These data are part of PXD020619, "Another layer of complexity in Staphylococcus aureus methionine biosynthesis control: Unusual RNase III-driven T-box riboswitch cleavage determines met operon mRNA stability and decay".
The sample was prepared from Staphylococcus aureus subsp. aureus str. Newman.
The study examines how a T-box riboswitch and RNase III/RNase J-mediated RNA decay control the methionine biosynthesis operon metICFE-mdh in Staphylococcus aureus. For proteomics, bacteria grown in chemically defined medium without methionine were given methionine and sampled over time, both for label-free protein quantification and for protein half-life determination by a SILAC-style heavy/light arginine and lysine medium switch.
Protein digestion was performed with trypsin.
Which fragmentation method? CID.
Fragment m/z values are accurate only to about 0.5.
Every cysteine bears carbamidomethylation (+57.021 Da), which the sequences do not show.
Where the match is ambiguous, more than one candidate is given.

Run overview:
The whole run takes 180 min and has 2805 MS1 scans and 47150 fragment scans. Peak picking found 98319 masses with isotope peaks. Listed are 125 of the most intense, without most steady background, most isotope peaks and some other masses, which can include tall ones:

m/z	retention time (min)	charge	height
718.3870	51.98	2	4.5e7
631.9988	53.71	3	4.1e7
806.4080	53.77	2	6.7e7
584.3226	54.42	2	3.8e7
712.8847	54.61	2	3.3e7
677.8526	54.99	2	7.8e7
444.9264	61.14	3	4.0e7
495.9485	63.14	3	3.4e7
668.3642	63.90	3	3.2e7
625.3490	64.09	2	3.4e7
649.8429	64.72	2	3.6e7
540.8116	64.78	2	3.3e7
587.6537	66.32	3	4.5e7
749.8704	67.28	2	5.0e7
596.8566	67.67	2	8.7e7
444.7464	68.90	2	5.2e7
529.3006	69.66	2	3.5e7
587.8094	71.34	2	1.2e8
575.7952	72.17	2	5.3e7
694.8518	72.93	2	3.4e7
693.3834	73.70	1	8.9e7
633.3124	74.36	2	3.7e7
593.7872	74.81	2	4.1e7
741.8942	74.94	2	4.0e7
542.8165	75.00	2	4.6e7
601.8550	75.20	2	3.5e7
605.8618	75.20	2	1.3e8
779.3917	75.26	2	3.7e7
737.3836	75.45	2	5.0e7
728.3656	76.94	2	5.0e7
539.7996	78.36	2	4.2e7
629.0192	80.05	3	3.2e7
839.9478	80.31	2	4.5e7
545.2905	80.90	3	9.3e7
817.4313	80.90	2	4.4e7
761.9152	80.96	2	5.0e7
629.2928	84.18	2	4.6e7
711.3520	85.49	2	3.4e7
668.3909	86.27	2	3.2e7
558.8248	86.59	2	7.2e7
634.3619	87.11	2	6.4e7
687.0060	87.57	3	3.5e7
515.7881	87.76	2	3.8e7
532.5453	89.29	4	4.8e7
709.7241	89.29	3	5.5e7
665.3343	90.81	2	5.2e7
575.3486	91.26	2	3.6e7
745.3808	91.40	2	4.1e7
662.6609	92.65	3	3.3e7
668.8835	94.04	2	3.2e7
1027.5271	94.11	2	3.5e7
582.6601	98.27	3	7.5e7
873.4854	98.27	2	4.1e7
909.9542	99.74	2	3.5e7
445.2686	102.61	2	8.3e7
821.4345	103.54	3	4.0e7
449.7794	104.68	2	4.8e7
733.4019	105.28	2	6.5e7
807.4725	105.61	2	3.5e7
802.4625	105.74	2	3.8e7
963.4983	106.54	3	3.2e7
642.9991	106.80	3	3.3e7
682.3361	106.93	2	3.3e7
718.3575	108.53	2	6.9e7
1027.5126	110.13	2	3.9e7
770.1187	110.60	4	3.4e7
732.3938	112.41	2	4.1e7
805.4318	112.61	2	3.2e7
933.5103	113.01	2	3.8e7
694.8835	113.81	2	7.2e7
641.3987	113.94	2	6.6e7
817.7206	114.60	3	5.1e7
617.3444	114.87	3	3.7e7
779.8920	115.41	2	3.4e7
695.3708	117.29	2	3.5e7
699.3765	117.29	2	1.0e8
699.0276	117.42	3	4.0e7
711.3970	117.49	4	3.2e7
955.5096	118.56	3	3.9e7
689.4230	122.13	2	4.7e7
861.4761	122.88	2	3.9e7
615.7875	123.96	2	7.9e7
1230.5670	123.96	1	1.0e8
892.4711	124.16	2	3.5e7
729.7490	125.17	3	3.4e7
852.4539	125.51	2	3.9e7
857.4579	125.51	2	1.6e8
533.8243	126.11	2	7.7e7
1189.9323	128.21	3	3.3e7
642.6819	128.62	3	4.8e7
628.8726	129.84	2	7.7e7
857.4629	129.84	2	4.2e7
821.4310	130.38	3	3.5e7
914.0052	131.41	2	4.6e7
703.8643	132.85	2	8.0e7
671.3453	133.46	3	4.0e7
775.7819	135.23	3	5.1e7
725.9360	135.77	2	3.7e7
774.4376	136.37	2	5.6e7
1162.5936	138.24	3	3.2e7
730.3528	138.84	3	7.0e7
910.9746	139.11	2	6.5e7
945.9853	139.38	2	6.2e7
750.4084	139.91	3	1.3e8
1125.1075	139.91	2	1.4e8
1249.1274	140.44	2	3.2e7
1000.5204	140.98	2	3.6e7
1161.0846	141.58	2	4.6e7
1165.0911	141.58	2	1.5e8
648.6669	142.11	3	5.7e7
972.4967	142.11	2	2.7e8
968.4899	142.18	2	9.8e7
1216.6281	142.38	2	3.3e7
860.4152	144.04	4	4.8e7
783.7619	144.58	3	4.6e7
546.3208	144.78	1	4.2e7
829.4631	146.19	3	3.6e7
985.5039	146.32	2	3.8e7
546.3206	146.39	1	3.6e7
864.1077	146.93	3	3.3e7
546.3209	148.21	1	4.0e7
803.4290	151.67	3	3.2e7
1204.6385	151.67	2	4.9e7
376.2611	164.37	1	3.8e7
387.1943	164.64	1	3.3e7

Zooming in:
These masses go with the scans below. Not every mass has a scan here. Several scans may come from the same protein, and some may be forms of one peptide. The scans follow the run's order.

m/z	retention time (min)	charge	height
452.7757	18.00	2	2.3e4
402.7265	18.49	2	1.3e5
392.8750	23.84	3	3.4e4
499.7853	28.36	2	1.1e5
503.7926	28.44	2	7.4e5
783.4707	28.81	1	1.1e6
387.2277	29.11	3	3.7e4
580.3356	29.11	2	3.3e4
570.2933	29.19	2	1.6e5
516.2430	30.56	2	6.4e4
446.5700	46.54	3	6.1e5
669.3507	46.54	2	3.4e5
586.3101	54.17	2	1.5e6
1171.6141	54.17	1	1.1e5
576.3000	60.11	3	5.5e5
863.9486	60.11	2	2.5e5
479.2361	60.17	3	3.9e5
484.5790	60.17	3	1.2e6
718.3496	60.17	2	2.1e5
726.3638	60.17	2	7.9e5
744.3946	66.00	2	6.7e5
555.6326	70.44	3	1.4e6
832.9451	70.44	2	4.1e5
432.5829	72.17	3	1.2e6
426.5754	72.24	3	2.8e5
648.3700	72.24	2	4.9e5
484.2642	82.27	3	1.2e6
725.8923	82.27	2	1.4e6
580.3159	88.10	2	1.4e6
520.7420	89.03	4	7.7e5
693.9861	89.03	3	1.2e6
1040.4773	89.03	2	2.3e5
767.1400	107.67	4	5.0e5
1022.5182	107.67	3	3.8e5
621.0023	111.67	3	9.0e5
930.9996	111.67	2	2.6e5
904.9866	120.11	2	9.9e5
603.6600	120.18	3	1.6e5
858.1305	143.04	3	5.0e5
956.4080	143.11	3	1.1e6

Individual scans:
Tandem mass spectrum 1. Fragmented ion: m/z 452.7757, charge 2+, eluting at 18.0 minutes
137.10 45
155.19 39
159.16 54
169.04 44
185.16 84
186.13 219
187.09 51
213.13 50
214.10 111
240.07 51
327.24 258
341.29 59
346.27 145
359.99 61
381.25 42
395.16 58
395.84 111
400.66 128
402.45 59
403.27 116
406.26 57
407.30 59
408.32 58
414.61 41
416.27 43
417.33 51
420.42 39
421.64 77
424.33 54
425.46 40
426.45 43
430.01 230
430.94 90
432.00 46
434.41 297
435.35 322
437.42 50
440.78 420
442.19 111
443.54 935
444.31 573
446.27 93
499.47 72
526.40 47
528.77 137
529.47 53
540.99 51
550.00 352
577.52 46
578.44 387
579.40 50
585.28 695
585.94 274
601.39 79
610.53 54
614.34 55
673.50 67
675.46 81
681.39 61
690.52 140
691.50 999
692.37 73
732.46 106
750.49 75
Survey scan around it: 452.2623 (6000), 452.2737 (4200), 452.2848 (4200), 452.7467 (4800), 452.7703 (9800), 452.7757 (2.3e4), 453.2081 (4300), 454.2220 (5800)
Top candidate: NVLK(+8)DTAK(+8) - very strong, 99%
Matched peaks: 155.19 -> y1 | 186.13 -> a2 | 214.10 -> b2 | 327.24 -> b3 or y3 | 346.27 -> y6 2+ | 395.84 -> y7 2+ | 424.33 -> y4-H2O | 442.19 -> y4 | 443.54 -> precursor-H2O 2+ | 446.27 -> b4-NH3 | 578.44 -> y5 | 579.40 -> y5 13C | 673.50 -> y6-H2O | 691.50 -> y6 | 692.37 -> y6 13C | 732.46 -> b7-H2O | 750.49 -> b7

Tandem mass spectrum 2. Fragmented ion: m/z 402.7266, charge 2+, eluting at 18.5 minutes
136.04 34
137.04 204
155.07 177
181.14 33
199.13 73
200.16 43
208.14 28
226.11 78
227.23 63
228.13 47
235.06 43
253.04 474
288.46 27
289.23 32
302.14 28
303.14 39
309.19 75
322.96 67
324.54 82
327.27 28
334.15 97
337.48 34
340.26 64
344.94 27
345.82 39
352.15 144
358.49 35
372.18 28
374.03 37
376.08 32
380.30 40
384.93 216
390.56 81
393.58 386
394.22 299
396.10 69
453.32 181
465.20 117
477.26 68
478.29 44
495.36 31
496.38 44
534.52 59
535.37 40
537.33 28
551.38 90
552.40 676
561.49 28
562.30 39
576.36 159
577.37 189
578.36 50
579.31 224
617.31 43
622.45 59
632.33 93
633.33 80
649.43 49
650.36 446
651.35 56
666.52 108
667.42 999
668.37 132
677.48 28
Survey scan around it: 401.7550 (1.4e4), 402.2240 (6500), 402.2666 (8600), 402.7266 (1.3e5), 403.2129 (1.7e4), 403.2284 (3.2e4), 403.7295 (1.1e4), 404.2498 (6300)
Top candidate: HDVLNAK(+8) - very strong, 99%
Matched peaks: 137.04 -> y1-H2O | 155.07 -> y1 | 208.14 -> y2-H2O | 226.11 -> y2 | 235.06 -> b2-H2O | 253.04 -> b2 | 334.15 -> b3-H2O | 340.26 -> y3 | 352.15 -> b3 | 393.58 -> precursor-H2O 2+ | 453.32 -> y4 | 465.20 -> b4 | 552.40 -> y5 | 562.30 -> b5-NH3 | 579.31 -> b5 | 632.33 -> b6-H2O | 649.43 -> y6-H2O | 650.36 -> b6 | 651.35 -> b6 13C | 667.42 -> y6 | 668.37 -> y6 13C

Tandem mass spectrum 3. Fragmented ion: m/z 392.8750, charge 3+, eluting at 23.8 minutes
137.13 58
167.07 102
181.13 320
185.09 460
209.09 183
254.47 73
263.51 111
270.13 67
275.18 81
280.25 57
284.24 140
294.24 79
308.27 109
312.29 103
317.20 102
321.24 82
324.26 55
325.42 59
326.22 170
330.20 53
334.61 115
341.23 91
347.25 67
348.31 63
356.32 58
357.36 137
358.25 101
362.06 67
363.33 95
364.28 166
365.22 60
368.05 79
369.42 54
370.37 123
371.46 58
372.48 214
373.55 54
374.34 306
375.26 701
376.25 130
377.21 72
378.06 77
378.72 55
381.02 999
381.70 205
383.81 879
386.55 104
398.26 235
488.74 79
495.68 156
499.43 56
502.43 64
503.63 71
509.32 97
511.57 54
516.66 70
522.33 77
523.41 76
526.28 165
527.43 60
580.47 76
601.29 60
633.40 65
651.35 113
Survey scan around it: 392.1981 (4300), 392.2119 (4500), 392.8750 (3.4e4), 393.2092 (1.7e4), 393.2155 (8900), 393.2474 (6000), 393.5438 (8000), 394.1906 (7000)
Top candidate: AVHLTEQGADK(+8) - very strong, 99%
Matched peaks: 270.13 -> y2 | 280.25 -> a3 | 308.27 -> b3 | 317.20 -> b6-H2O 2+ | 326.22 -> b6 2+ | 341.23 -> y3 | 378.72 -> y7 2+ | 398.26 -> y4 | 522.33 -> b5 | 526.28 -> y5 | 527.43 -> y5 13C | 651.35 -> b6

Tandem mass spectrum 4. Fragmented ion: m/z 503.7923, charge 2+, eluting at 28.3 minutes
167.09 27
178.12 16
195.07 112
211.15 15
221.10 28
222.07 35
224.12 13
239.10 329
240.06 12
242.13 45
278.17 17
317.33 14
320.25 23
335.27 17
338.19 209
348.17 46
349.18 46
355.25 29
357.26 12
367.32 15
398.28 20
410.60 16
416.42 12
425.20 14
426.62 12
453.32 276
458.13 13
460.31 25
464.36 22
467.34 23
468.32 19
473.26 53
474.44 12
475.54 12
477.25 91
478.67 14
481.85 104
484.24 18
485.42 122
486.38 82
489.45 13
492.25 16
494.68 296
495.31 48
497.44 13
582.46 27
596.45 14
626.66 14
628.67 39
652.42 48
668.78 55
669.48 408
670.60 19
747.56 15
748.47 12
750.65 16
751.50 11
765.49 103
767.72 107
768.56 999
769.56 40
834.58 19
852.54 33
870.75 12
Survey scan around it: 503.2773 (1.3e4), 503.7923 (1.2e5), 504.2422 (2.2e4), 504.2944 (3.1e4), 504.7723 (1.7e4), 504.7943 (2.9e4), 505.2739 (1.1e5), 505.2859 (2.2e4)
Top candidate: THVSNILSK(+8) - very strong, 99%
Matched peaks: 221.10 -> b2-H2O | 239.10 -> b2 | 242.13 -> y2 | 320.25 -> b3-H2O | 338.19 -> b3 | 355.25 -> y3 | 453.32 -> y8 2+ | 494.68 -> precursor-H2O 2+ | 582.46 -> y5 | 669.48 -> y6 | 670.60 -> y6 13C | 765.49 -> b7 | 768.56 -> y7 | 769.56 -> y7 13C | 852.54 -> b8

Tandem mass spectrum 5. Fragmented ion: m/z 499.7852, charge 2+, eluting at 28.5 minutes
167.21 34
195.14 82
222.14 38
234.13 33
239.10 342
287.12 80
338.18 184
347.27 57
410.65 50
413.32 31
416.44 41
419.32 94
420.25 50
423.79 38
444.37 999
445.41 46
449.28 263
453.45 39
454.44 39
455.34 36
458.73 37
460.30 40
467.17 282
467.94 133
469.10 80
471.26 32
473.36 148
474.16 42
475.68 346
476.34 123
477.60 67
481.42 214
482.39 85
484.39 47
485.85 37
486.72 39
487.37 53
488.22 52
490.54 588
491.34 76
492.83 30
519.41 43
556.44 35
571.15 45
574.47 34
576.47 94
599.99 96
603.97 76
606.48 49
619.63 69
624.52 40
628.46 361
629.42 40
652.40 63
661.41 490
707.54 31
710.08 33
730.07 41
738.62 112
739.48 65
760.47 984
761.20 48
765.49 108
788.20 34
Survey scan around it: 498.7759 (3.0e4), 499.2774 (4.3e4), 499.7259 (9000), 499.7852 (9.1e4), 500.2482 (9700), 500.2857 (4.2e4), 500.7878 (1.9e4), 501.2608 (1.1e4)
Relative to scan 4, the neutral mass is about 8.01 Da lighter. The peaks in common include scan 4's b2, b3 and b7. Shifted by that mass, divided by the ion's charge: that scan's y2 to 234.13, y3 to 347.27, y6 to 661.41, y7 to 760.47, y8 2+ to 449.28.
Top candidate: THVSNILSK - very strong, 99%
Matched peaks: 234.13 -> y2 | 239.10 -> b2 | 338.18 -> b3 | 347.27 -> y3 | 449.28 -> y8 2+ | 460.30 -> y4 | 490.54 -> precursor-H2O 2+ | 556.44 -> y5-H2O | 652.40 -> b6 | 661.41 -> y6 | 760.47 -> y7 | 765.49 -> b7

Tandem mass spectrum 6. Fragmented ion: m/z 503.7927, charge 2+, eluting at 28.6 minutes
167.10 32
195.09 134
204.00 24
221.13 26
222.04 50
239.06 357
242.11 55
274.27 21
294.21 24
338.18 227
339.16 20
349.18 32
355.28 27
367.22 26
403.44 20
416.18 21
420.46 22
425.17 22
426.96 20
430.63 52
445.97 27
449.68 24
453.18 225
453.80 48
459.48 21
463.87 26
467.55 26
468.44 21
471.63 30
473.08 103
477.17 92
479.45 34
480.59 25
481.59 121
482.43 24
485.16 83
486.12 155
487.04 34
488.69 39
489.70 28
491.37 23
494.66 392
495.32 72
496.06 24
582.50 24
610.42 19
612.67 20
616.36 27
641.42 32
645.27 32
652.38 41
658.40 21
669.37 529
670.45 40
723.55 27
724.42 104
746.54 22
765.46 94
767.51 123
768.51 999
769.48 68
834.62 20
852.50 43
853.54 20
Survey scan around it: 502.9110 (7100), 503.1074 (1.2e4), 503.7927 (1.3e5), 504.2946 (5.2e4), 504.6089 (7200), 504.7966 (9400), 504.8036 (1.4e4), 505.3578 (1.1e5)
Same precursor as scan 4 and at about the same time. The peaks in common include that scan's b3, b7, b8, y2, y3, y6, y7 and y8 2+.
Top candidate: THVSNILSK(+8) - very strong, 99%
Matched peaks: 221.13 -> b2-H2O | 239.06 -> b2 | 242.11 -> y2 | 338.18 -> b3 | 355.28 -> y3 | 425.17 -> b4 | 453.18 -> y8 2+ | 494.66 -> precursor-H2O 2+ | 669.37 -> y6 | 670.45 -> y6 13C | 765.46 -> b7 | 768.51 -> y7 | 769.48 -> y7 13C | 852.50 -> b8 | 853.54 -> b8 13C

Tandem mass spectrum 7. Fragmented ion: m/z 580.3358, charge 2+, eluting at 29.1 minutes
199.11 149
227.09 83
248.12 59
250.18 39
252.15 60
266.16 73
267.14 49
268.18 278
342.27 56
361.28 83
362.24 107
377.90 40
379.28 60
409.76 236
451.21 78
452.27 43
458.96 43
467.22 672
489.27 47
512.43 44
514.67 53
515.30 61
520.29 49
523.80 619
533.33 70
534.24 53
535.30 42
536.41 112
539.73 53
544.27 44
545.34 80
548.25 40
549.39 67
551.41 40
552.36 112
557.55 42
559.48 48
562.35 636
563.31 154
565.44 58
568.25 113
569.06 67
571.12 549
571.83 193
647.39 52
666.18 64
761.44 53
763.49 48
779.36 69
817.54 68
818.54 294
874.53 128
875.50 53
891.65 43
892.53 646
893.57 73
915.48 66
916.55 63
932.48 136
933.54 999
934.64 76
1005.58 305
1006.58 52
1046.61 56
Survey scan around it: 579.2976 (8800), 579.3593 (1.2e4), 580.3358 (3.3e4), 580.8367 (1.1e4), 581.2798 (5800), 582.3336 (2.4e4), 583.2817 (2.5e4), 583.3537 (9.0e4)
Top candidate: ILDGNNK(+8)EIK(+8) - very strong, 99%
Matched peaks: 199.11 -> a2 | 227.09 -> b2 | 250.18 -> y2-H2O | 268.18 -> y2 | 342.27 -> b3 | 379.28 -> y3-H2O | 409.76 -> y7 2+ | 467.22 -> y8 2+ | 523.80 -> y9 2+ | 533.33 -> y4 | 571.12 -> precursor-H2O 2+ | 647.39 -> y5 | 761.44 -> y6 | 763.49 -> b7 | 818.54 -> y7 | 874.53 -> b8-H2O | 892.53 -> b8 | 893.57 -> b8 13C | 915.48 -> y8-H2O | 933.54 -> y8 | 934.64 -> y8 13C | 1005.58 -> b9 | 1006.58 -> b9 13C | 1046.61 -> y9

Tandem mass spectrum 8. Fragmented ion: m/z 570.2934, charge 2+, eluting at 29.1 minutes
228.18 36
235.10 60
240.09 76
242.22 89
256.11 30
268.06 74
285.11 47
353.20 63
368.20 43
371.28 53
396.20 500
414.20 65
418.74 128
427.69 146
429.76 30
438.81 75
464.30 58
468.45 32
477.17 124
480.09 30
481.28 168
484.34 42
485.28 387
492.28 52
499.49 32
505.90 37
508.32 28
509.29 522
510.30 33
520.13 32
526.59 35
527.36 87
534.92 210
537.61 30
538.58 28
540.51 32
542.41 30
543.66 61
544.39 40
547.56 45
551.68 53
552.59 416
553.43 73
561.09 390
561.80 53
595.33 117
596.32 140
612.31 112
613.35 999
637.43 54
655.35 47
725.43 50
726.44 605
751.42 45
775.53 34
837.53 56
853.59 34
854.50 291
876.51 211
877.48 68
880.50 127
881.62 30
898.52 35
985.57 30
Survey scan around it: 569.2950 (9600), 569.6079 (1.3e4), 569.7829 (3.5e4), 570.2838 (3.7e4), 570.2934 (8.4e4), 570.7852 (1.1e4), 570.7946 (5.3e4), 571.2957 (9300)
Top candidate: EGVQIQNESK(+8) - very strong, 99%
Matched peaks: 242.22 -> y2 | 353.20 -> y3-H2O | 371.28 -> y3 | 396.20 -> b4-H2O | 414.20 -> b4 | 418.74 -> y7-H2O 2+ | 427.69 -> y7 2+ | 477.17 -> y8 2+ | 485.28 -> y4 | 509.29 -> b5-H2O | 527.36 -> b5 | 561.09 -> precursor-H2O 2+ | 595.33 -> y5-H2O | 596.32 -> y5-NH3 | 613.35 -> y5 | 637.43 -> b6-H2O | 655.35 -> b6 | 726.44 -> y6 | 751.42 -> b7-H2O | 837.53 -> y7-NH3 | 854.50 -> y7 | 880.50 -> b8-H2O | 881.62 -> b8-H2O 13C | 898.52 -> b8 | 985.57 -> b9

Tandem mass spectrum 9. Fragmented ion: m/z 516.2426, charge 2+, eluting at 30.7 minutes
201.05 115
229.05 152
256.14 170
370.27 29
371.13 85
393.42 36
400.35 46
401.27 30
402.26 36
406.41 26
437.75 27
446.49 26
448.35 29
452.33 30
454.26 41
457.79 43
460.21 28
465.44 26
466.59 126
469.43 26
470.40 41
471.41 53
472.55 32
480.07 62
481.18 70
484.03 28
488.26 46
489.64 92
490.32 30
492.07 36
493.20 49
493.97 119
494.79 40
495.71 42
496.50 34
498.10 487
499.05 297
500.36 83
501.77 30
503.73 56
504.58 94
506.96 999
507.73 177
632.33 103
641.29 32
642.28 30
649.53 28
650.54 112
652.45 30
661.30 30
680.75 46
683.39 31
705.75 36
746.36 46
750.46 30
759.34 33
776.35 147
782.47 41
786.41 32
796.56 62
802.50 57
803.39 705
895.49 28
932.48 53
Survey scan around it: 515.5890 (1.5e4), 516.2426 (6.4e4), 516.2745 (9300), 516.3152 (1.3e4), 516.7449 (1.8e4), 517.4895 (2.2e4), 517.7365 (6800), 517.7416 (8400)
Top candidate: VEGNNFDAR(+10) - very strong, 99%
Matched peaks: 201.05 -> a2 | 229.05 -> b2 | 256.14 -> y2 | 371.13 -> y3 | 400.35 -> b4 | 402.26 -> y7 2+ | 466.59 -> y8 2+ | 500.36 -> y4-H2O | 506.96 -> precursor-H2O 2+ | 632.33 -> y5 | 661.30 -> b6 | 746.36 -> y6 | 759.34 -> b7-NH3 | 776.35 -> b7 | 786.41 -> y7-NH3 | 803.39 -> y7 | 932.48 -> y8

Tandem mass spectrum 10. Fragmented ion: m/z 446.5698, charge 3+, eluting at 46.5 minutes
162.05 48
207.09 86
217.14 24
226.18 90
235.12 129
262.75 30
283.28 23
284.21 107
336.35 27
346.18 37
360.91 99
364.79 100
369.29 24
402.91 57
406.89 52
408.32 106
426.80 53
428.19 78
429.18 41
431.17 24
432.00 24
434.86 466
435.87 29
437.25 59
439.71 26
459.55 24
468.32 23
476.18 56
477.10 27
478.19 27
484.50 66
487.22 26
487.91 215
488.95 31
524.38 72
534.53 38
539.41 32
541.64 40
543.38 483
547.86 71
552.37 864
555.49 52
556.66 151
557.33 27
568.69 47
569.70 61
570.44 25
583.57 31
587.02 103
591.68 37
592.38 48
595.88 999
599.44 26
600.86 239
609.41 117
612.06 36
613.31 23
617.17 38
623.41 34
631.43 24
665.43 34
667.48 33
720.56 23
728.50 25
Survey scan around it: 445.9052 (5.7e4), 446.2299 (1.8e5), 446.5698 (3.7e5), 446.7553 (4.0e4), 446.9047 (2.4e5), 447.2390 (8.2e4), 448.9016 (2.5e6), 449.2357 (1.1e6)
Top candidate: FSEGLHQAIEAK(+8) - very strong, 99%
Matched peaks: 207.09 -> a2 | 226.18 -> y2 | 235.12 -> b2 | 468.32 -> y4 | 487.91 -> y9 2+ | 539.41 -> y5 | 543.38 -> y10-H2O 2+ | 552.37 -> y10 2+ | 556.66 -> b10 2+ | 587.02 -> y11-H2O 2+ | 595.88 -> y11 2+ | 667.48 -> y6

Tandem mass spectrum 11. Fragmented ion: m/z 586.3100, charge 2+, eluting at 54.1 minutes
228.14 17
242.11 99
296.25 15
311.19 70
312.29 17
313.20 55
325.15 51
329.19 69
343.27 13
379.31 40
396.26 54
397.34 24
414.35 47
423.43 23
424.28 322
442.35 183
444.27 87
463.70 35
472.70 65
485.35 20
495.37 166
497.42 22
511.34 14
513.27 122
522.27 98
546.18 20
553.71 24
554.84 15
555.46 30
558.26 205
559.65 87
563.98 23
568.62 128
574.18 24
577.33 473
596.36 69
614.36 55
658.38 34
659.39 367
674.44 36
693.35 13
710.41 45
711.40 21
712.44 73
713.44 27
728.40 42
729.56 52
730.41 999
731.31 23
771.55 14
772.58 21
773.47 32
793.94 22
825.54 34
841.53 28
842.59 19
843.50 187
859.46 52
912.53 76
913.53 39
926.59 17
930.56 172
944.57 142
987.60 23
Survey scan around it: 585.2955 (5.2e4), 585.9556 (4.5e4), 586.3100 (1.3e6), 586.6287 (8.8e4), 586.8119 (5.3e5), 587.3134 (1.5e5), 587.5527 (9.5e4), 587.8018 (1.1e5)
Top candidate: GAVTIATNMAGR(+10) - very strong, 99%
Matched peaks: 228.14 -> b3 | 242.11 -> y2 | 311.19 -> b4-H2O | 313.20 -> y3 | 329.19 -> b4 | 414.35 -> a5 | 424.28 -> b5-H2O | 442.35 -> b5 | 444.27 -> y4 | 485.35 -> a6 | 495.37 -> b6-H2O | 513.27 -> b6 | 522.27 -> y10 2+ | 558.26 -> y5 | 577.33 -> precursor-H2O 2+ | 596.36 -> b7-H2O | 614.36 -> b7 | 659.39 -> y6 | 710.41 -> b8-H2O | 712.44 -> y7-H2O | 728.40 -> b8 | 730.41 -> y7 | 731.31 -> y7 13C | 825.54 -> y8-H2O | 841.53 -> b9-H2O | 843.50 -> y8 | 859.46 -> b9 | 912.53 -> b10-H2O | 930.56 -> b10 | 944.57 -> y9 | 987.60 -> b11

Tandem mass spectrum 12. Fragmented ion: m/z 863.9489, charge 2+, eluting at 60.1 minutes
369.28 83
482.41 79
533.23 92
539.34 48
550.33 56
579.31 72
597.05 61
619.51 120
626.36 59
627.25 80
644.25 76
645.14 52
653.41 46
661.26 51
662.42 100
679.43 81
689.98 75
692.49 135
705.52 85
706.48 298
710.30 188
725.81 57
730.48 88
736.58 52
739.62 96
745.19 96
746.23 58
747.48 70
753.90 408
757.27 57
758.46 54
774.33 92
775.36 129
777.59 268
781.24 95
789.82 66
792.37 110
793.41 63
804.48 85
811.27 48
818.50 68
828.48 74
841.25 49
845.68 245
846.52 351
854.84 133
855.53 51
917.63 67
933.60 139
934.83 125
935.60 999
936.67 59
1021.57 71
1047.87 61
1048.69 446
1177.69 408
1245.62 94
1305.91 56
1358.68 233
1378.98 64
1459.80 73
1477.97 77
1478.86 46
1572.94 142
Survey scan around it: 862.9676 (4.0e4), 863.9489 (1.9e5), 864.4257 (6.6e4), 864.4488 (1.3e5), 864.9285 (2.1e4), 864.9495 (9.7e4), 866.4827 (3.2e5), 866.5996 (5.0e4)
Top candidate: GYSNQEIASASHITIK(+8) - very strong, 99%
Matched peaks: 369.28 -> y3 | 482.41 -> y4 | 533.23 -> b5-NH3 | 550.33 -> b5 | 619.51 -> y5 | 653.41 -> y12 2+ | 661.26 -> b6-H2O | 662.42 -> b6-NH3 | 679.43 -> b6 | 706.48 -> y6 | 730.48 -> b14 2+ | 745.19 -> y14-H2O 2+ | 753.90 -> y14 2+ | 774.33 -> b7-H2O | 775.36 -> b7-NH3 | 777.59 -> y7 | 792.37 -> b7 | 793.41 -> b7 13C | 846.52 -> b8-NH3 or y8-H2O | 854.84 -> precursor-H2O 2+ | 917.63 -> y9-H2O | 935.60 -> y9 | 936.67 -> y9 13C | 1021.57 -> b10 | 1048.69 -> y10 | 1177.69 -> y11 | 1245.62 -> b12 | 1305.91 -> y12 | 1358.68 -> b13 | 1459.80 -> b14 | 1572.94 -> b15

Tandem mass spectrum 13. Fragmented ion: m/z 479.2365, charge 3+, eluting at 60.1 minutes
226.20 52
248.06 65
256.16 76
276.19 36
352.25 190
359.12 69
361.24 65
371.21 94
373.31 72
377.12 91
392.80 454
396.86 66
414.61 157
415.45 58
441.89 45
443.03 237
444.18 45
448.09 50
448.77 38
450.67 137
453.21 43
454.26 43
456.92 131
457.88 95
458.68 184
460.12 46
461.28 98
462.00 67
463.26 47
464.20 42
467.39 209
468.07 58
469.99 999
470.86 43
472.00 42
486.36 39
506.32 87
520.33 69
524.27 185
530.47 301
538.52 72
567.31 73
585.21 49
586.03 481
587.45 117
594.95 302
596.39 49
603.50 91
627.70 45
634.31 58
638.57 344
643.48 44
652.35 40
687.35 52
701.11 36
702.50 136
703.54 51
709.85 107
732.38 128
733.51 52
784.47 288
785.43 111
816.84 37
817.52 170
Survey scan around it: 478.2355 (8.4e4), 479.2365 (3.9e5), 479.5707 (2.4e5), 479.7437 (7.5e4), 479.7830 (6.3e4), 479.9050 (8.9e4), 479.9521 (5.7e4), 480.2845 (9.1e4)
Top candidate: CSEFKPYYLTK - very strong, 99%
Matched peaks: 359.12 -> b3-H2O | 361.24 -> y3 | 377.12 -> b3 | 392.80 -> y6 2+ | 456.92 -> b7 2+ or y7 2+ | 506.32 -> y4-H2O or b4-H2O | 524.27 -> y4 or b4 | 530.47 -> y8 2+ | 586.03 -> b9-H2O 2+ or y9-H2O 2+ | 594.95 -> y9 2+ or b9 2+ | 638.57 -> y10 2+ | 652.35 -> b5 | 687.35 -> y5 | 784.47 -> y6 | 785.43 -> y6 13C

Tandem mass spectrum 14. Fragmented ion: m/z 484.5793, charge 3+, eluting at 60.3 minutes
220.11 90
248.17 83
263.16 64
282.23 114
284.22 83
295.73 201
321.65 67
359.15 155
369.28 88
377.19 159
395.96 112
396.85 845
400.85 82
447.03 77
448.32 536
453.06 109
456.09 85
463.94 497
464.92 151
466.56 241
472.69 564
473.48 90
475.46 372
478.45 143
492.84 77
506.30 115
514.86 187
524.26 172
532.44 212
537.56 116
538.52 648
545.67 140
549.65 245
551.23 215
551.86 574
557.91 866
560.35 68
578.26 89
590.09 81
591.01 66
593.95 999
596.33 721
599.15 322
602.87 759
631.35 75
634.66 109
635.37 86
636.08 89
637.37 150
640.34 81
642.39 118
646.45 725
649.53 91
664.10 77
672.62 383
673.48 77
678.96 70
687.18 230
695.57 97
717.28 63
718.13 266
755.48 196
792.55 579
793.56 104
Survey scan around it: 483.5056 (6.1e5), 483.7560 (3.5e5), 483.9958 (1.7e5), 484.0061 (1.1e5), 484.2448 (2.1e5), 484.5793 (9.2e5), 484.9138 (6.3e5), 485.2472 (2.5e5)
Relative to scan 13, the neutral mass is about 16.03 Da heavier. Recurring here: that scan's b3. Moved by the same mass, divided by the ion's charge: scan 13's y8 2+ to 538.52, y10 2+ to 646.45.
Top candidate: CSEFK(+8)PYYLTK(+8) - very strong, 99%
Matched peaks: 220.11 -> a2 | 248.17 -> b2 | 321.65 -> b5-H2O 2+ | 359.15 -> b3-H2O | 369.28 -> y3 | 377.19 -> b3 | 396.85 -> y6 2+ | 506.30 -> b4-H2O | 524.26 -> b4 | 532.44 -> y4 | 538.52 -> y8 2+ | 599.15 -> b9 2+ | 602.87 -> y9 2+ | 646.45 -> y10 2+ | 649.53 -> b10 2+ | 695.57 -> y5 | 792.55 -> y6 | 793.56 -> y6 13C

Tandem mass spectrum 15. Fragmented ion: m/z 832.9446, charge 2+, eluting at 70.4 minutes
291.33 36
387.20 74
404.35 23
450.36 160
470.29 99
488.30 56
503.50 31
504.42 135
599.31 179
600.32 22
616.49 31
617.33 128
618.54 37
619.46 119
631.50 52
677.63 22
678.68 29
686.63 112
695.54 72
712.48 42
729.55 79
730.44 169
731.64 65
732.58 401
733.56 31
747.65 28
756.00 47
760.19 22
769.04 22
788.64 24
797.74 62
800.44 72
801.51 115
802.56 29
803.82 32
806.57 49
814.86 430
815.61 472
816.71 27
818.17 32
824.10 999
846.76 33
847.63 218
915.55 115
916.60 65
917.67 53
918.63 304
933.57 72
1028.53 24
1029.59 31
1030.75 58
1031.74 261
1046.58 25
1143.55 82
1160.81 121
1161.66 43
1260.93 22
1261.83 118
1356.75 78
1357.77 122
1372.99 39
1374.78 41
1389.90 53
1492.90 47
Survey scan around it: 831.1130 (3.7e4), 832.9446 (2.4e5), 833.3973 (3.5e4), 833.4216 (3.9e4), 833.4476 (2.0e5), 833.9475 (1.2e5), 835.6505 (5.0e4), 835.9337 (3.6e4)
Top candidate: QFQTELADIDNVK(+8)K(+8) - very strong, 99%
Matched peaks: 291.33 -> y2 | 387.20 -> b3-NH3 | 404.35 -> b3 | 488.30 -> b4-NH3 | 504.42 -> y4 | 616.49 -> b5-H2O | 617.33 -> b5-NH3 | 619.46 -> y5 | 631.50 -> y11 2+ | 686.63 -> y12-H2O 2+ | 695.54 -> y12 2+ | 729.55 -> b6-H2O | 730.44 -> b6-NH3 | 731.64 -> b6-NH3 13C | 732.58 -> y6 | 733.56 -> y6 13C | 769.04 -> y13 2+ | 800.44 -> b7-H2O | 801.51 -> b7-NH3 | 802.56 -> b7-NH3 13C | 824.10 -> precursor-H2O 2+ | 847.63 -> y7 | 915.55 -> b8-H2O | 918.63 -> y8 | 933.57 -> b8 | 1028.53 -> b9-H2O | 1029.59 -> b9-NH3 | 1031.74 -> y9 | 1046.58 -> b9 | 1143.55 -> b10-H2O | 1160.81 -> y10 | 1161.66 -> b10 | 1261.83 -> y11 | 1356.75 -> b12-H2O | 1357.77 -> b12-NH3 | 1374.78 -> b12 | 1389.90 -> y12 | 1492.90 -> b13-H2O

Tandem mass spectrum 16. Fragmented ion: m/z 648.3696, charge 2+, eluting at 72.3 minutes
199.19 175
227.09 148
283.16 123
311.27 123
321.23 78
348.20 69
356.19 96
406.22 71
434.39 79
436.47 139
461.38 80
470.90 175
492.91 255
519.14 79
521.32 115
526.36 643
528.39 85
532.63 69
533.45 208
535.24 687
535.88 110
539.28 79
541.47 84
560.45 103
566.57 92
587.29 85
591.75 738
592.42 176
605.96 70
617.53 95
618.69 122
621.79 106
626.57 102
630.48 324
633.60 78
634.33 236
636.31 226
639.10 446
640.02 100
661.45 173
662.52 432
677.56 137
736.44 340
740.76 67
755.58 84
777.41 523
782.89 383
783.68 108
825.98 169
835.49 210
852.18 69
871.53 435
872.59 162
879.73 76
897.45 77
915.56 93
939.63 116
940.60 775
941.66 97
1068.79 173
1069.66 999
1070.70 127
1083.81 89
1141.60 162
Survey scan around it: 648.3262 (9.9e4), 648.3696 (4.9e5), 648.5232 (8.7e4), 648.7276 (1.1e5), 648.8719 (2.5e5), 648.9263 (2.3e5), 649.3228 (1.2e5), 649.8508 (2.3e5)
Top candidate: ILEYDEVLR(+10)K(+8) - very strong, 99%
Matched peaks: 199.19 -> a2 | 227.09 -> b2 | 321.23 -> y2 | 356.19 -> b3 | 434.39 -> y3 | 470.90 -> y7 2+ | 533.45 -> y4 | 535.24 -> y8 2+ | 591.75 -> y9 2+ | 634.33 -> b5 | 639.10 -> precursor-H2O 2+ | 662.52 -> y5 | 777.41 -> y6 | 940.60 -> y7 | 941.66 -> y7 13C | 1069.66 -> y8 | 1070.70 -> y8 13C | 1141.60 -> b9

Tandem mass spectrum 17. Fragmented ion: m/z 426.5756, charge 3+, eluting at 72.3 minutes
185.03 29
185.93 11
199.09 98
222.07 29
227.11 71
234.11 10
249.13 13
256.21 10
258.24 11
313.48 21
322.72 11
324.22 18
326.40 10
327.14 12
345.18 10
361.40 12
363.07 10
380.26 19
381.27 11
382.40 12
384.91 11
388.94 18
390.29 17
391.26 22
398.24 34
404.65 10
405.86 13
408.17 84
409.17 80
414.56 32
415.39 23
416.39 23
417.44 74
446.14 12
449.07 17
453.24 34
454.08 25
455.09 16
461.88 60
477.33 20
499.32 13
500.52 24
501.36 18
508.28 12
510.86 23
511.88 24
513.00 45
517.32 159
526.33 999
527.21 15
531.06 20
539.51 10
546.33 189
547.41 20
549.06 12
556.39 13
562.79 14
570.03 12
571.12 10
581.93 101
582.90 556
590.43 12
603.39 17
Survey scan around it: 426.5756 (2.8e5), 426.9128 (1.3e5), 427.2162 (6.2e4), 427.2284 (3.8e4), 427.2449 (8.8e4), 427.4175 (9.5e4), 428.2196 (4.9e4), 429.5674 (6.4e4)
Against scan 16, the neutral mass is about 18.02 Da lighter. The peaks in common include that scan's b2. Shifted by that mass, divided by the ion's charge: that scan's y7 2+ to 461.88, y8 2+ to 526.33, y9 2+ to 582.90.
Top candidate: ILEYDEVLRK - very strong, 99%
Matched peaks: 199.09 -> a2 | 227.11 -> b2 | 398.24 -> y3-H2O | 461.88 -> y7 2+ | 517.32 -> y8-H2O 2+ | 526.33 -> y8 2+ | 582.90 -> y9 2+

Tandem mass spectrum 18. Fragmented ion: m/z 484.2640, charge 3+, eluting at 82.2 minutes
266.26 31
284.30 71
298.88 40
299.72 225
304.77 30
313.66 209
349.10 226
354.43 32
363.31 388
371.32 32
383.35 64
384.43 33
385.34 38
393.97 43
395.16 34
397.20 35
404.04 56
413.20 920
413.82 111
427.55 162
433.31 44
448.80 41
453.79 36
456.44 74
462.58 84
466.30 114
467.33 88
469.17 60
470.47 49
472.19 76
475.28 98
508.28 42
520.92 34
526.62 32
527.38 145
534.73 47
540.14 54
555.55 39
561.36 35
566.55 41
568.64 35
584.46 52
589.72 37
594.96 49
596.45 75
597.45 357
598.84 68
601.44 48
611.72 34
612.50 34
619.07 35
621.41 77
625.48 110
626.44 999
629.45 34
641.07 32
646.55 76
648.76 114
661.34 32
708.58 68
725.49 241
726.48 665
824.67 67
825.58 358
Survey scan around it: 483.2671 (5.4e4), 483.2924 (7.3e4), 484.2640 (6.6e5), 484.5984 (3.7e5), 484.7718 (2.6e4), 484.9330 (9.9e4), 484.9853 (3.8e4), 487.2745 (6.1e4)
Top candidate: GK(+8)FDAVVEDVVEK(+8) - very strong, 99%
Matched peaks: 266.26 -> y2-H2O | 284.30 -> y2 | 313.66 -> b6 2+ | 363.31 -> b7 2+ | 383.35 -> y3 | 413.20 -> y7 2+ | 527.38 -> b5 | 584.46 -> b11 2+ | 597.45 -> y5 | 626.44 -> b6 | 629.45 -> y11 2+ | 648.76 -> b12 2+ | 725.49 -> b7 | 726.48 -> y6 | 825.58 -> y7

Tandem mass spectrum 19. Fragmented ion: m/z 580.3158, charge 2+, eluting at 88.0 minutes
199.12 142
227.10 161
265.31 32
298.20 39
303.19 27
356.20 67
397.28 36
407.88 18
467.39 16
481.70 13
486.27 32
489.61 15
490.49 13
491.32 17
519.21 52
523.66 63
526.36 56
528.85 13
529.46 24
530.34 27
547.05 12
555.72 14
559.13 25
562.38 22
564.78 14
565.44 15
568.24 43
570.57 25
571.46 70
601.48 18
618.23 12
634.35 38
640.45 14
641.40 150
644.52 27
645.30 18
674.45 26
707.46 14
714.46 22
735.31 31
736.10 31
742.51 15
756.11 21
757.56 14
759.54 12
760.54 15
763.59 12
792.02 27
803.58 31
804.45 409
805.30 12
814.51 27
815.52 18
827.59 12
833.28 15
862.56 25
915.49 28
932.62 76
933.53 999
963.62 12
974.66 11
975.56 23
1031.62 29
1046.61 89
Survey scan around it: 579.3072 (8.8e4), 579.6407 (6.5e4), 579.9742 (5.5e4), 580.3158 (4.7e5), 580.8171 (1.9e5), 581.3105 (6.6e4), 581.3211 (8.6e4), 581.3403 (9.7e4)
Relative to scan 16, this peptide measures about 136.11 Da lighter. Shared peaks include scan 16's b2, b3 and b5. Moved by the same mass: scan 16's y3 to 298.20 (y2 here), y4 to 397.28 (y3 here), y5 to 526.36 (y4 here), y6 to 641.40 (y5 here), y7 to 804.45 (y6 here).
Top candidate: ILEYDEVLR(+10) - very strong, 99%
Matched peaks: 199.12 -> a2 | 227.10 -> b2 | 298.20 -> y2 | 356.20 -> b3 | 397.28 -> y3 | 519.21 -> b4 | 526.36 -> y4 | 571.46 -> precursor-H2O 2+ | 634.35 -> b5 | 641.40 -> y5 | 804.45 -> y6 | 805.30 -> y6 13C | 862.56 -> b7 | 915.49 -> y7-H2O | 933.53 -> y7 | 975.56 -> b8 | 1046.61 -> y8

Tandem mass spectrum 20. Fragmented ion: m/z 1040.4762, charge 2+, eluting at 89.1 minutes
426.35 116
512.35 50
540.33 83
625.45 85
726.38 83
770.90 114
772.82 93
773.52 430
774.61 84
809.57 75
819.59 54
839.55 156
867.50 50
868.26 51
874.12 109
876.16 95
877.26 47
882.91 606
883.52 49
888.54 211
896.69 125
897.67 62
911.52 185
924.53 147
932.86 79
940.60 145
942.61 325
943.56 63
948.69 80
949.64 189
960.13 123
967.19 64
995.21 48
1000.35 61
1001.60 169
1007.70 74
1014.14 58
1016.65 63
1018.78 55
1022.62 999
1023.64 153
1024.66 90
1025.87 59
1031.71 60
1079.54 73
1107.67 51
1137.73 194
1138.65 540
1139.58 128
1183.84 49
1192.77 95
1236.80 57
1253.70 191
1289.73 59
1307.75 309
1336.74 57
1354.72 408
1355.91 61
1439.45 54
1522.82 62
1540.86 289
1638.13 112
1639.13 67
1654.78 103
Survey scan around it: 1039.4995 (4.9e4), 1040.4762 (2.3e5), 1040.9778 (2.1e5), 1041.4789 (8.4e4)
Top candidate: SIDSHWTDHIDTMDQLR(+10) - very strong, 99%
Matched peaks: 426.35 -> y3 | 512.35 -> a5 | 540.33 -> b5 | 726.38 -> b6 | 773.52 -> y6 | 774.61 -> y6 13C | 809.57 -> b7-H2O | 839.55 -> y13 2+ | 874.12 -> y14-H2O 2+ | 882.91 -> y14 2+ | 888.54 -> y7 | 924.53 -> b8-H2O | 940.60 -> y15 2+ | 942.61 -> b8 | 943.56 -> b8 13C | 948.69 -> b16 2+ | 1001.60 -> y8 | 1031.71 -> precursor-H2O 2+ | 1079.54 -> b9 | 1138.65 -> y9 | 1139.58 -> y9 13C | 1192.77 -> b10 | 1236.80 -> y10-NH3 | 1253.70 -> y10 | 1289.73 -> b11-H2O | 1307.75 -> b11 | 1336.74 -> y11-H2O | 1354.72 -> y11 | 1355.91 -> y11 13C | 1522.82 -> y12-H2O | 1540.86 -> y12 | 1654.78 -> b14

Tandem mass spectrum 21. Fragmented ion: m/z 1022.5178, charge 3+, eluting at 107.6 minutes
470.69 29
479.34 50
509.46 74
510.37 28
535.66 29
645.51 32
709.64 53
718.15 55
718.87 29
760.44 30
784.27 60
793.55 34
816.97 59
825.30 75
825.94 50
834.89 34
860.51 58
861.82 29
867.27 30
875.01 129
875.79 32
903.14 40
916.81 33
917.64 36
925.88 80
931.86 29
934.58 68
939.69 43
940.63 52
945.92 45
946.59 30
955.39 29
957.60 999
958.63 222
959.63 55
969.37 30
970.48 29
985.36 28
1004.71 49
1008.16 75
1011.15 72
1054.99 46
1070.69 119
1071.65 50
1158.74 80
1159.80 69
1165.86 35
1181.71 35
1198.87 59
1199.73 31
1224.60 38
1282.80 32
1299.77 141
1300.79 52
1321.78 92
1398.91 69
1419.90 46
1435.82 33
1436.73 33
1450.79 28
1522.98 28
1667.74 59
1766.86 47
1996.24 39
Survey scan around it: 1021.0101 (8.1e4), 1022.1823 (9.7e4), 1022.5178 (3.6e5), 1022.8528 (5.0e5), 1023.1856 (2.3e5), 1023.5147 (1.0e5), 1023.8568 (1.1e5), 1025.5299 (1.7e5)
Top candidate: TEEEEFR(+10)NIYNMTVTQIPTNK(+8)PVQR(+10) - very strong, 99%
Matched peaks: 479.34 -> y8 2+ | 509.46 -> y4 | 510.37 -> y4 13C | 645.51 -> y5 | 860.51 -> y7 | 875.01 -> b14-H2O 2+ | 934.58 -> b15 2+ | 939.69 -> y8-H2O | 940.63 -> y8-NH3 | 957.60 -> y8 | 958.63 -> y8 13C | 1011.15 -> y17 2+ | 1054.99 -> b17 2+ | 1070.69 -> y9 | 1071.65 -> y9 13C | 1158.74 -> b9 | 1159.80 -> b9 13C | 1181.71 -> y10-NH3 | 1198.87 -> y10 | 1199.73 -> y10 13C | 1282.80 -> y11-NH3 | 1299.77 -> y11 | 1300.79 -> y11 13C | 1321.78 -> b10 | 1398.91 -> y12 | 1435.82 -> b11 | 1436.73 -> b11 13C | 1667.74 -> b13 | 1766.86 -> b14

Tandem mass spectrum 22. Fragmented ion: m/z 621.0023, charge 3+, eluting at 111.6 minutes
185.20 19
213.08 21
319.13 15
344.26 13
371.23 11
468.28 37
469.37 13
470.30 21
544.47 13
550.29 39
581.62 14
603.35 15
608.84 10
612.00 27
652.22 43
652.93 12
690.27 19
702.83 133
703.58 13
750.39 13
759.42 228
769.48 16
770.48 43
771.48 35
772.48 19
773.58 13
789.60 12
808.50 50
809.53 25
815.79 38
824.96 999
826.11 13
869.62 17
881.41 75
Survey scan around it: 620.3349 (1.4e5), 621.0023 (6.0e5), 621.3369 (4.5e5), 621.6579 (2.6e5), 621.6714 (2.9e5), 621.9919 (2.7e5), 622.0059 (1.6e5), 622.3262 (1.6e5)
Top candidate: VLMLTSFIEDK(+8)EVYR(+10) - very strong, 99%
Matched peaks: 213.08 -> b2 | 652.22 -> y10 2+ | 702.83 -> y11 2+ | 759.42 -> y12 2+ | 824.96 -> y13 2+ | 881.41 -> y14 2+

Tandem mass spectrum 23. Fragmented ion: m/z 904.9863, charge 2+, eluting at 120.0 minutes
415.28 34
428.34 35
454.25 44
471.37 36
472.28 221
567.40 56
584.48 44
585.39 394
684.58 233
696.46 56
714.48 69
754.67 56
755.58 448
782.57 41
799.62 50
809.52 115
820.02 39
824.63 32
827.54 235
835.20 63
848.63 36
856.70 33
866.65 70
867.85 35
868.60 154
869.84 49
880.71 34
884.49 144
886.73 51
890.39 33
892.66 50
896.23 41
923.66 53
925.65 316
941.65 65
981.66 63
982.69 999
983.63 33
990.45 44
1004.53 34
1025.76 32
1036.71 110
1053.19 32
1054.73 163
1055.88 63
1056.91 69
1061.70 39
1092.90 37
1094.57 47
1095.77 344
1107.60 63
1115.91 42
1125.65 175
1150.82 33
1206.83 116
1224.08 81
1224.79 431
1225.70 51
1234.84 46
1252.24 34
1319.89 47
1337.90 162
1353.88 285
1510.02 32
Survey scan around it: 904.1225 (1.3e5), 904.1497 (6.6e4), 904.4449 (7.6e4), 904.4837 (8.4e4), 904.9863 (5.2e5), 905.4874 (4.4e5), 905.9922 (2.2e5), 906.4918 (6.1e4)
Top candidate: LGEGVEELGGLAVIGTER(+10) - very strong, 99%
Matched peaks: 415.28 -> y3 | 428.34 -> a5 | 472.28 -> y4 | 585.39 -> b6 or y5 | 684.58 -> y6 | 696.46 -> b7-H2O | 714.48 -> b7 | 755.58 -> y7 | 799.62 -> a8 | 809.52 -> b8-H2O | 820.02 -> y16 2+ | 827.54 -> b8 | 848.63 -> y17 2+ | 866.65 -> b9-H2O | 868.60 -> y8 | 884.49 -> b9 | 896.23 -> precursor-H2O 2+ | 923.66 -> b10-H2O | 925.65 -> y9 | 941.65 -> b10 | 982.69 -> y10 | 983.63 -> y10 13C | 1036.71 -> b11-H2O | 1054.73 -> b11 | 1055.88 -> b11 13C | 1095.77 -> y11 | 1107.60 -> b12-H2O | 1125.65 -> b12 | 1206.83 -> y12-H2O or b13-H2O | 1224.79 -> y12 | 1225.70 -> y12 13C | 1319.89 -> b14-H2O | 1337.90 -> b14 | 1353.88 -> y13 | 1510.02 -> y15

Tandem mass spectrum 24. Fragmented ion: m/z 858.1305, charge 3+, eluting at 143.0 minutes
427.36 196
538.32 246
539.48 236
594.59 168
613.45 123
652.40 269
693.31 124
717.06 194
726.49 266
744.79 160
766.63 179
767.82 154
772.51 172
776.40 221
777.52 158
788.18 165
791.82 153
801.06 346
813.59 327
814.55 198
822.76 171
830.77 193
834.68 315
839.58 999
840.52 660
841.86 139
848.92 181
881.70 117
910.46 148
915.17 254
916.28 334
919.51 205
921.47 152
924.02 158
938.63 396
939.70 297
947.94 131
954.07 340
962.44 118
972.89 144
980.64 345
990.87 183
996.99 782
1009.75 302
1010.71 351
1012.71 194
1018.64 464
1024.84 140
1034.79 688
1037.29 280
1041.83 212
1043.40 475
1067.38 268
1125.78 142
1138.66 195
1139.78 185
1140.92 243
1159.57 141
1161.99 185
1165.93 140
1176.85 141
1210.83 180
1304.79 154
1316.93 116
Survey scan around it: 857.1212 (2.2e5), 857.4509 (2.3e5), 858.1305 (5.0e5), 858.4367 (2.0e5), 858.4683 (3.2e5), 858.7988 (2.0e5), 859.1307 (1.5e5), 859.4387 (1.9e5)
Top candidate: VMR(+10)PLHFAIIDEVDSILIDEAR(+10) - very strong, 99%
Matched peaks: 538.32 -> b9 2+ | 613.45 -> y5 | 652.40 -> b11 2+ | 693.31 -> y12 2+ | 717.06 -> b12 2+ | 726.49 -> y6 | 766.63 -> b13 2+ | 839.58 -> y7 | 840.52 -> y7 13C | 841.86 -> y15 2+ | 915.17 -> y16 2+ or b16-H2O 2+ | 924.02 -> b16 2+ | 962.44 -> b8 | 980.64 -> b17 2+ | 1037.29 -> b18 2+ | 1159.57 -> b20 2+

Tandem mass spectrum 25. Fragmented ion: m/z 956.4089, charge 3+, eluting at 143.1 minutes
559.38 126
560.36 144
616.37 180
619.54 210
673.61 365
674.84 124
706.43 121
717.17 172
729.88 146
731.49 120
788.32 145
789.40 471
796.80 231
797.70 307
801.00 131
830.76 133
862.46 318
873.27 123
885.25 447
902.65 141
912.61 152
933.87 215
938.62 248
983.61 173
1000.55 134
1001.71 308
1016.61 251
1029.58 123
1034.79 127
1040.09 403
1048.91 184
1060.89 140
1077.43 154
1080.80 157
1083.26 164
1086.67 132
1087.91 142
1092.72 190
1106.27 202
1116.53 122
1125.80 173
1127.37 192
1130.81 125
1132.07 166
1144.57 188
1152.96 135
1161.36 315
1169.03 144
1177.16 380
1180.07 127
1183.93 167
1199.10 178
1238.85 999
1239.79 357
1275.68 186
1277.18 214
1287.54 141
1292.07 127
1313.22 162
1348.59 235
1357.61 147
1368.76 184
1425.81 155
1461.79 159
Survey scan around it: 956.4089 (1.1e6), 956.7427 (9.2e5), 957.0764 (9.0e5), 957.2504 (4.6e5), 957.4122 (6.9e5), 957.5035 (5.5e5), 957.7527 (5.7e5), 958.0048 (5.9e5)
Top candidate: DYQNEGHELFDIMMQNIEEDTCK(+8) - very strong, 99%
Matched peaks: 731.49 -> b12 2+ | 789.40 -> y6 | 862.46 -> b14 2+ | 983.61 -> b16 2+ | 1016.61 -> y8 | 1040.09 -> b17 2+ | 1086.67 -> b9 | 1144.57 -> y9 | 1169.03 -> b19 2+ | 1275.68 -> y10 | 1277.18 -> b21 2+ | 1348.59 -> b11 | 1461.79 -> b12

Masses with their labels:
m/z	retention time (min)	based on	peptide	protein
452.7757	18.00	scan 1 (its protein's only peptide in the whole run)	NVLK(+8)DTAK(+8)	Uncharacterized protein (A0A0H3K7E8) (rests on one peptide)
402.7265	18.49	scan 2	HDVLNAK(+8)	secA1
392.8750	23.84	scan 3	AVHLTEQGADK(+8)	secA1
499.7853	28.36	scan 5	THVSNILSK	vraR
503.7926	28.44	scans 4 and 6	THVSNILSK(+8)	vraR
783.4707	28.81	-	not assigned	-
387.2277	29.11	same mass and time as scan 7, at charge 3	ILDGNNK(+8)EIK(+8)	secA1
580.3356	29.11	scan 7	ILDGNNK(+8)EIK(+8)	secA1
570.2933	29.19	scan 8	EGVQIQNESK(+8)	secA1
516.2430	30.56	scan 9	VEGNNFDAR(+10)	secA1
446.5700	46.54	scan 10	FSEGLHQAIEAK(+8)	secA1
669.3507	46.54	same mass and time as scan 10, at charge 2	FSEGLHQAIEAK(+8)	secA1
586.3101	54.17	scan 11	GAVTIATNMAGR(+10)	secA1
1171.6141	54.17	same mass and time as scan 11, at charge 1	GAVTIATNMAGR(+10)	secA1
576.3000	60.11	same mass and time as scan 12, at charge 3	GYSNQEIASASHITIK(+8)	vraR
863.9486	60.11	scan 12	GYSNQEIASASHITIK(+8)	vraR
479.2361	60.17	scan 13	CSEFKPYYLTK	sarR
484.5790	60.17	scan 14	CSEFK(+8)PYYLTK(+8)	sarR
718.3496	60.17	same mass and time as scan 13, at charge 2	CSEFKPYYLTK	sarR
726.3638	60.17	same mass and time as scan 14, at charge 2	CSEFK(+8)PYYLTK(+8)	sarR
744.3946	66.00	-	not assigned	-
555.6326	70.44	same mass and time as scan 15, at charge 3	QFQTELADIDNVK(+8)K(+8)	secA1
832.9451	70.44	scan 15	QFQTELADIDNVK(+8)K(+8)	secA1
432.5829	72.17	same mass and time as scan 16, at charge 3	ILEYDEVLR(+10)K(+8)	secA1
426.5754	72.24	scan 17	ILEYDEVLRK	secA1
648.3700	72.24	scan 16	ILEYDEVLR(+10)K(+8)	secA1
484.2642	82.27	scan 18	GK(+8)FDAVVEDVVEK(+8)	secA1
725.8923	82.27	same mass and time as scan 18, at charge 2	GK(+8)FDAVVEDVVEK(+8)	secA1
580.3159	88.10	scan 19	ILEYDEVLR(+10)	secA1
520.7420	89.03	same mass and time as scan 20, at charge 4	SIDSHWTDHIDTMDQLR(+10)	secA1
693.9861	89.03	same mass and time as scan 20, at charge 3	SIDSHWTDHIDTMDQLR(+10)	secA1
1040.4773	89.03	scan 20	SIDSHWTDHIDTMDQLR(+10)	secA1
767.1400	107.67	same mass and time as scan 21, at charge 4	TEEEEFR(+10)NIYNMTVTQIPTNK(+8)PVQR(+10)	secA1
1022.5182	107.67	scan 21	TEEEEFR(+10)NIYNMTVTQIPTNK(+8)PVQR(+10)	secA1
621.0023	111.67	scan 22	VLMLTSFIEDK(+8)EVYR(+10)	vraR
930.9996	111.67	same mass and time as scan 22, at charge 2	VLMLTSFIEDK(+8)EVYR(+10)	vraR
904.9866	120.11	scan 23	LGEGVEELGGLAVIGTER(+10)	secA1
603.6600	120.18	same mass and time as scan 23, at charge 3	LGEGVEELGGLAVIGTER(+10)	secA1
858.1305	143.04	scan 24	VMR(+10)PLHFAIIDEVDSILIDEAR(+10)	secA1
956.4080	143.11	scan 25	DYQNEGHELFDIMMQNIEEDTCK(+8)	secA1

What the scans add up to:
- Scans 2, 3, 7, 8, 9, 10, 11, 15, 16, 17, 18, 19, 20, 21, 23, 24 and 25: 16 peptides of Protein translocase subunit SecA 1 (secA1, A6QF62). These scans cover residues 7-16, 46-59, 203-224, 264-274, 335-356, 382-406, 419-431, 462-468, 484-495, 501-518, 591-599, 602-611, 722-738 and 754-776 of its 843 residues.
- Scans 4, 5, 6, 12 and 22: 3 peptides of Response regulator protein VraR (vraR, Q7A2Q1). These scans cover residues 79-93, 162-177 and 181-189 of its 209 residues.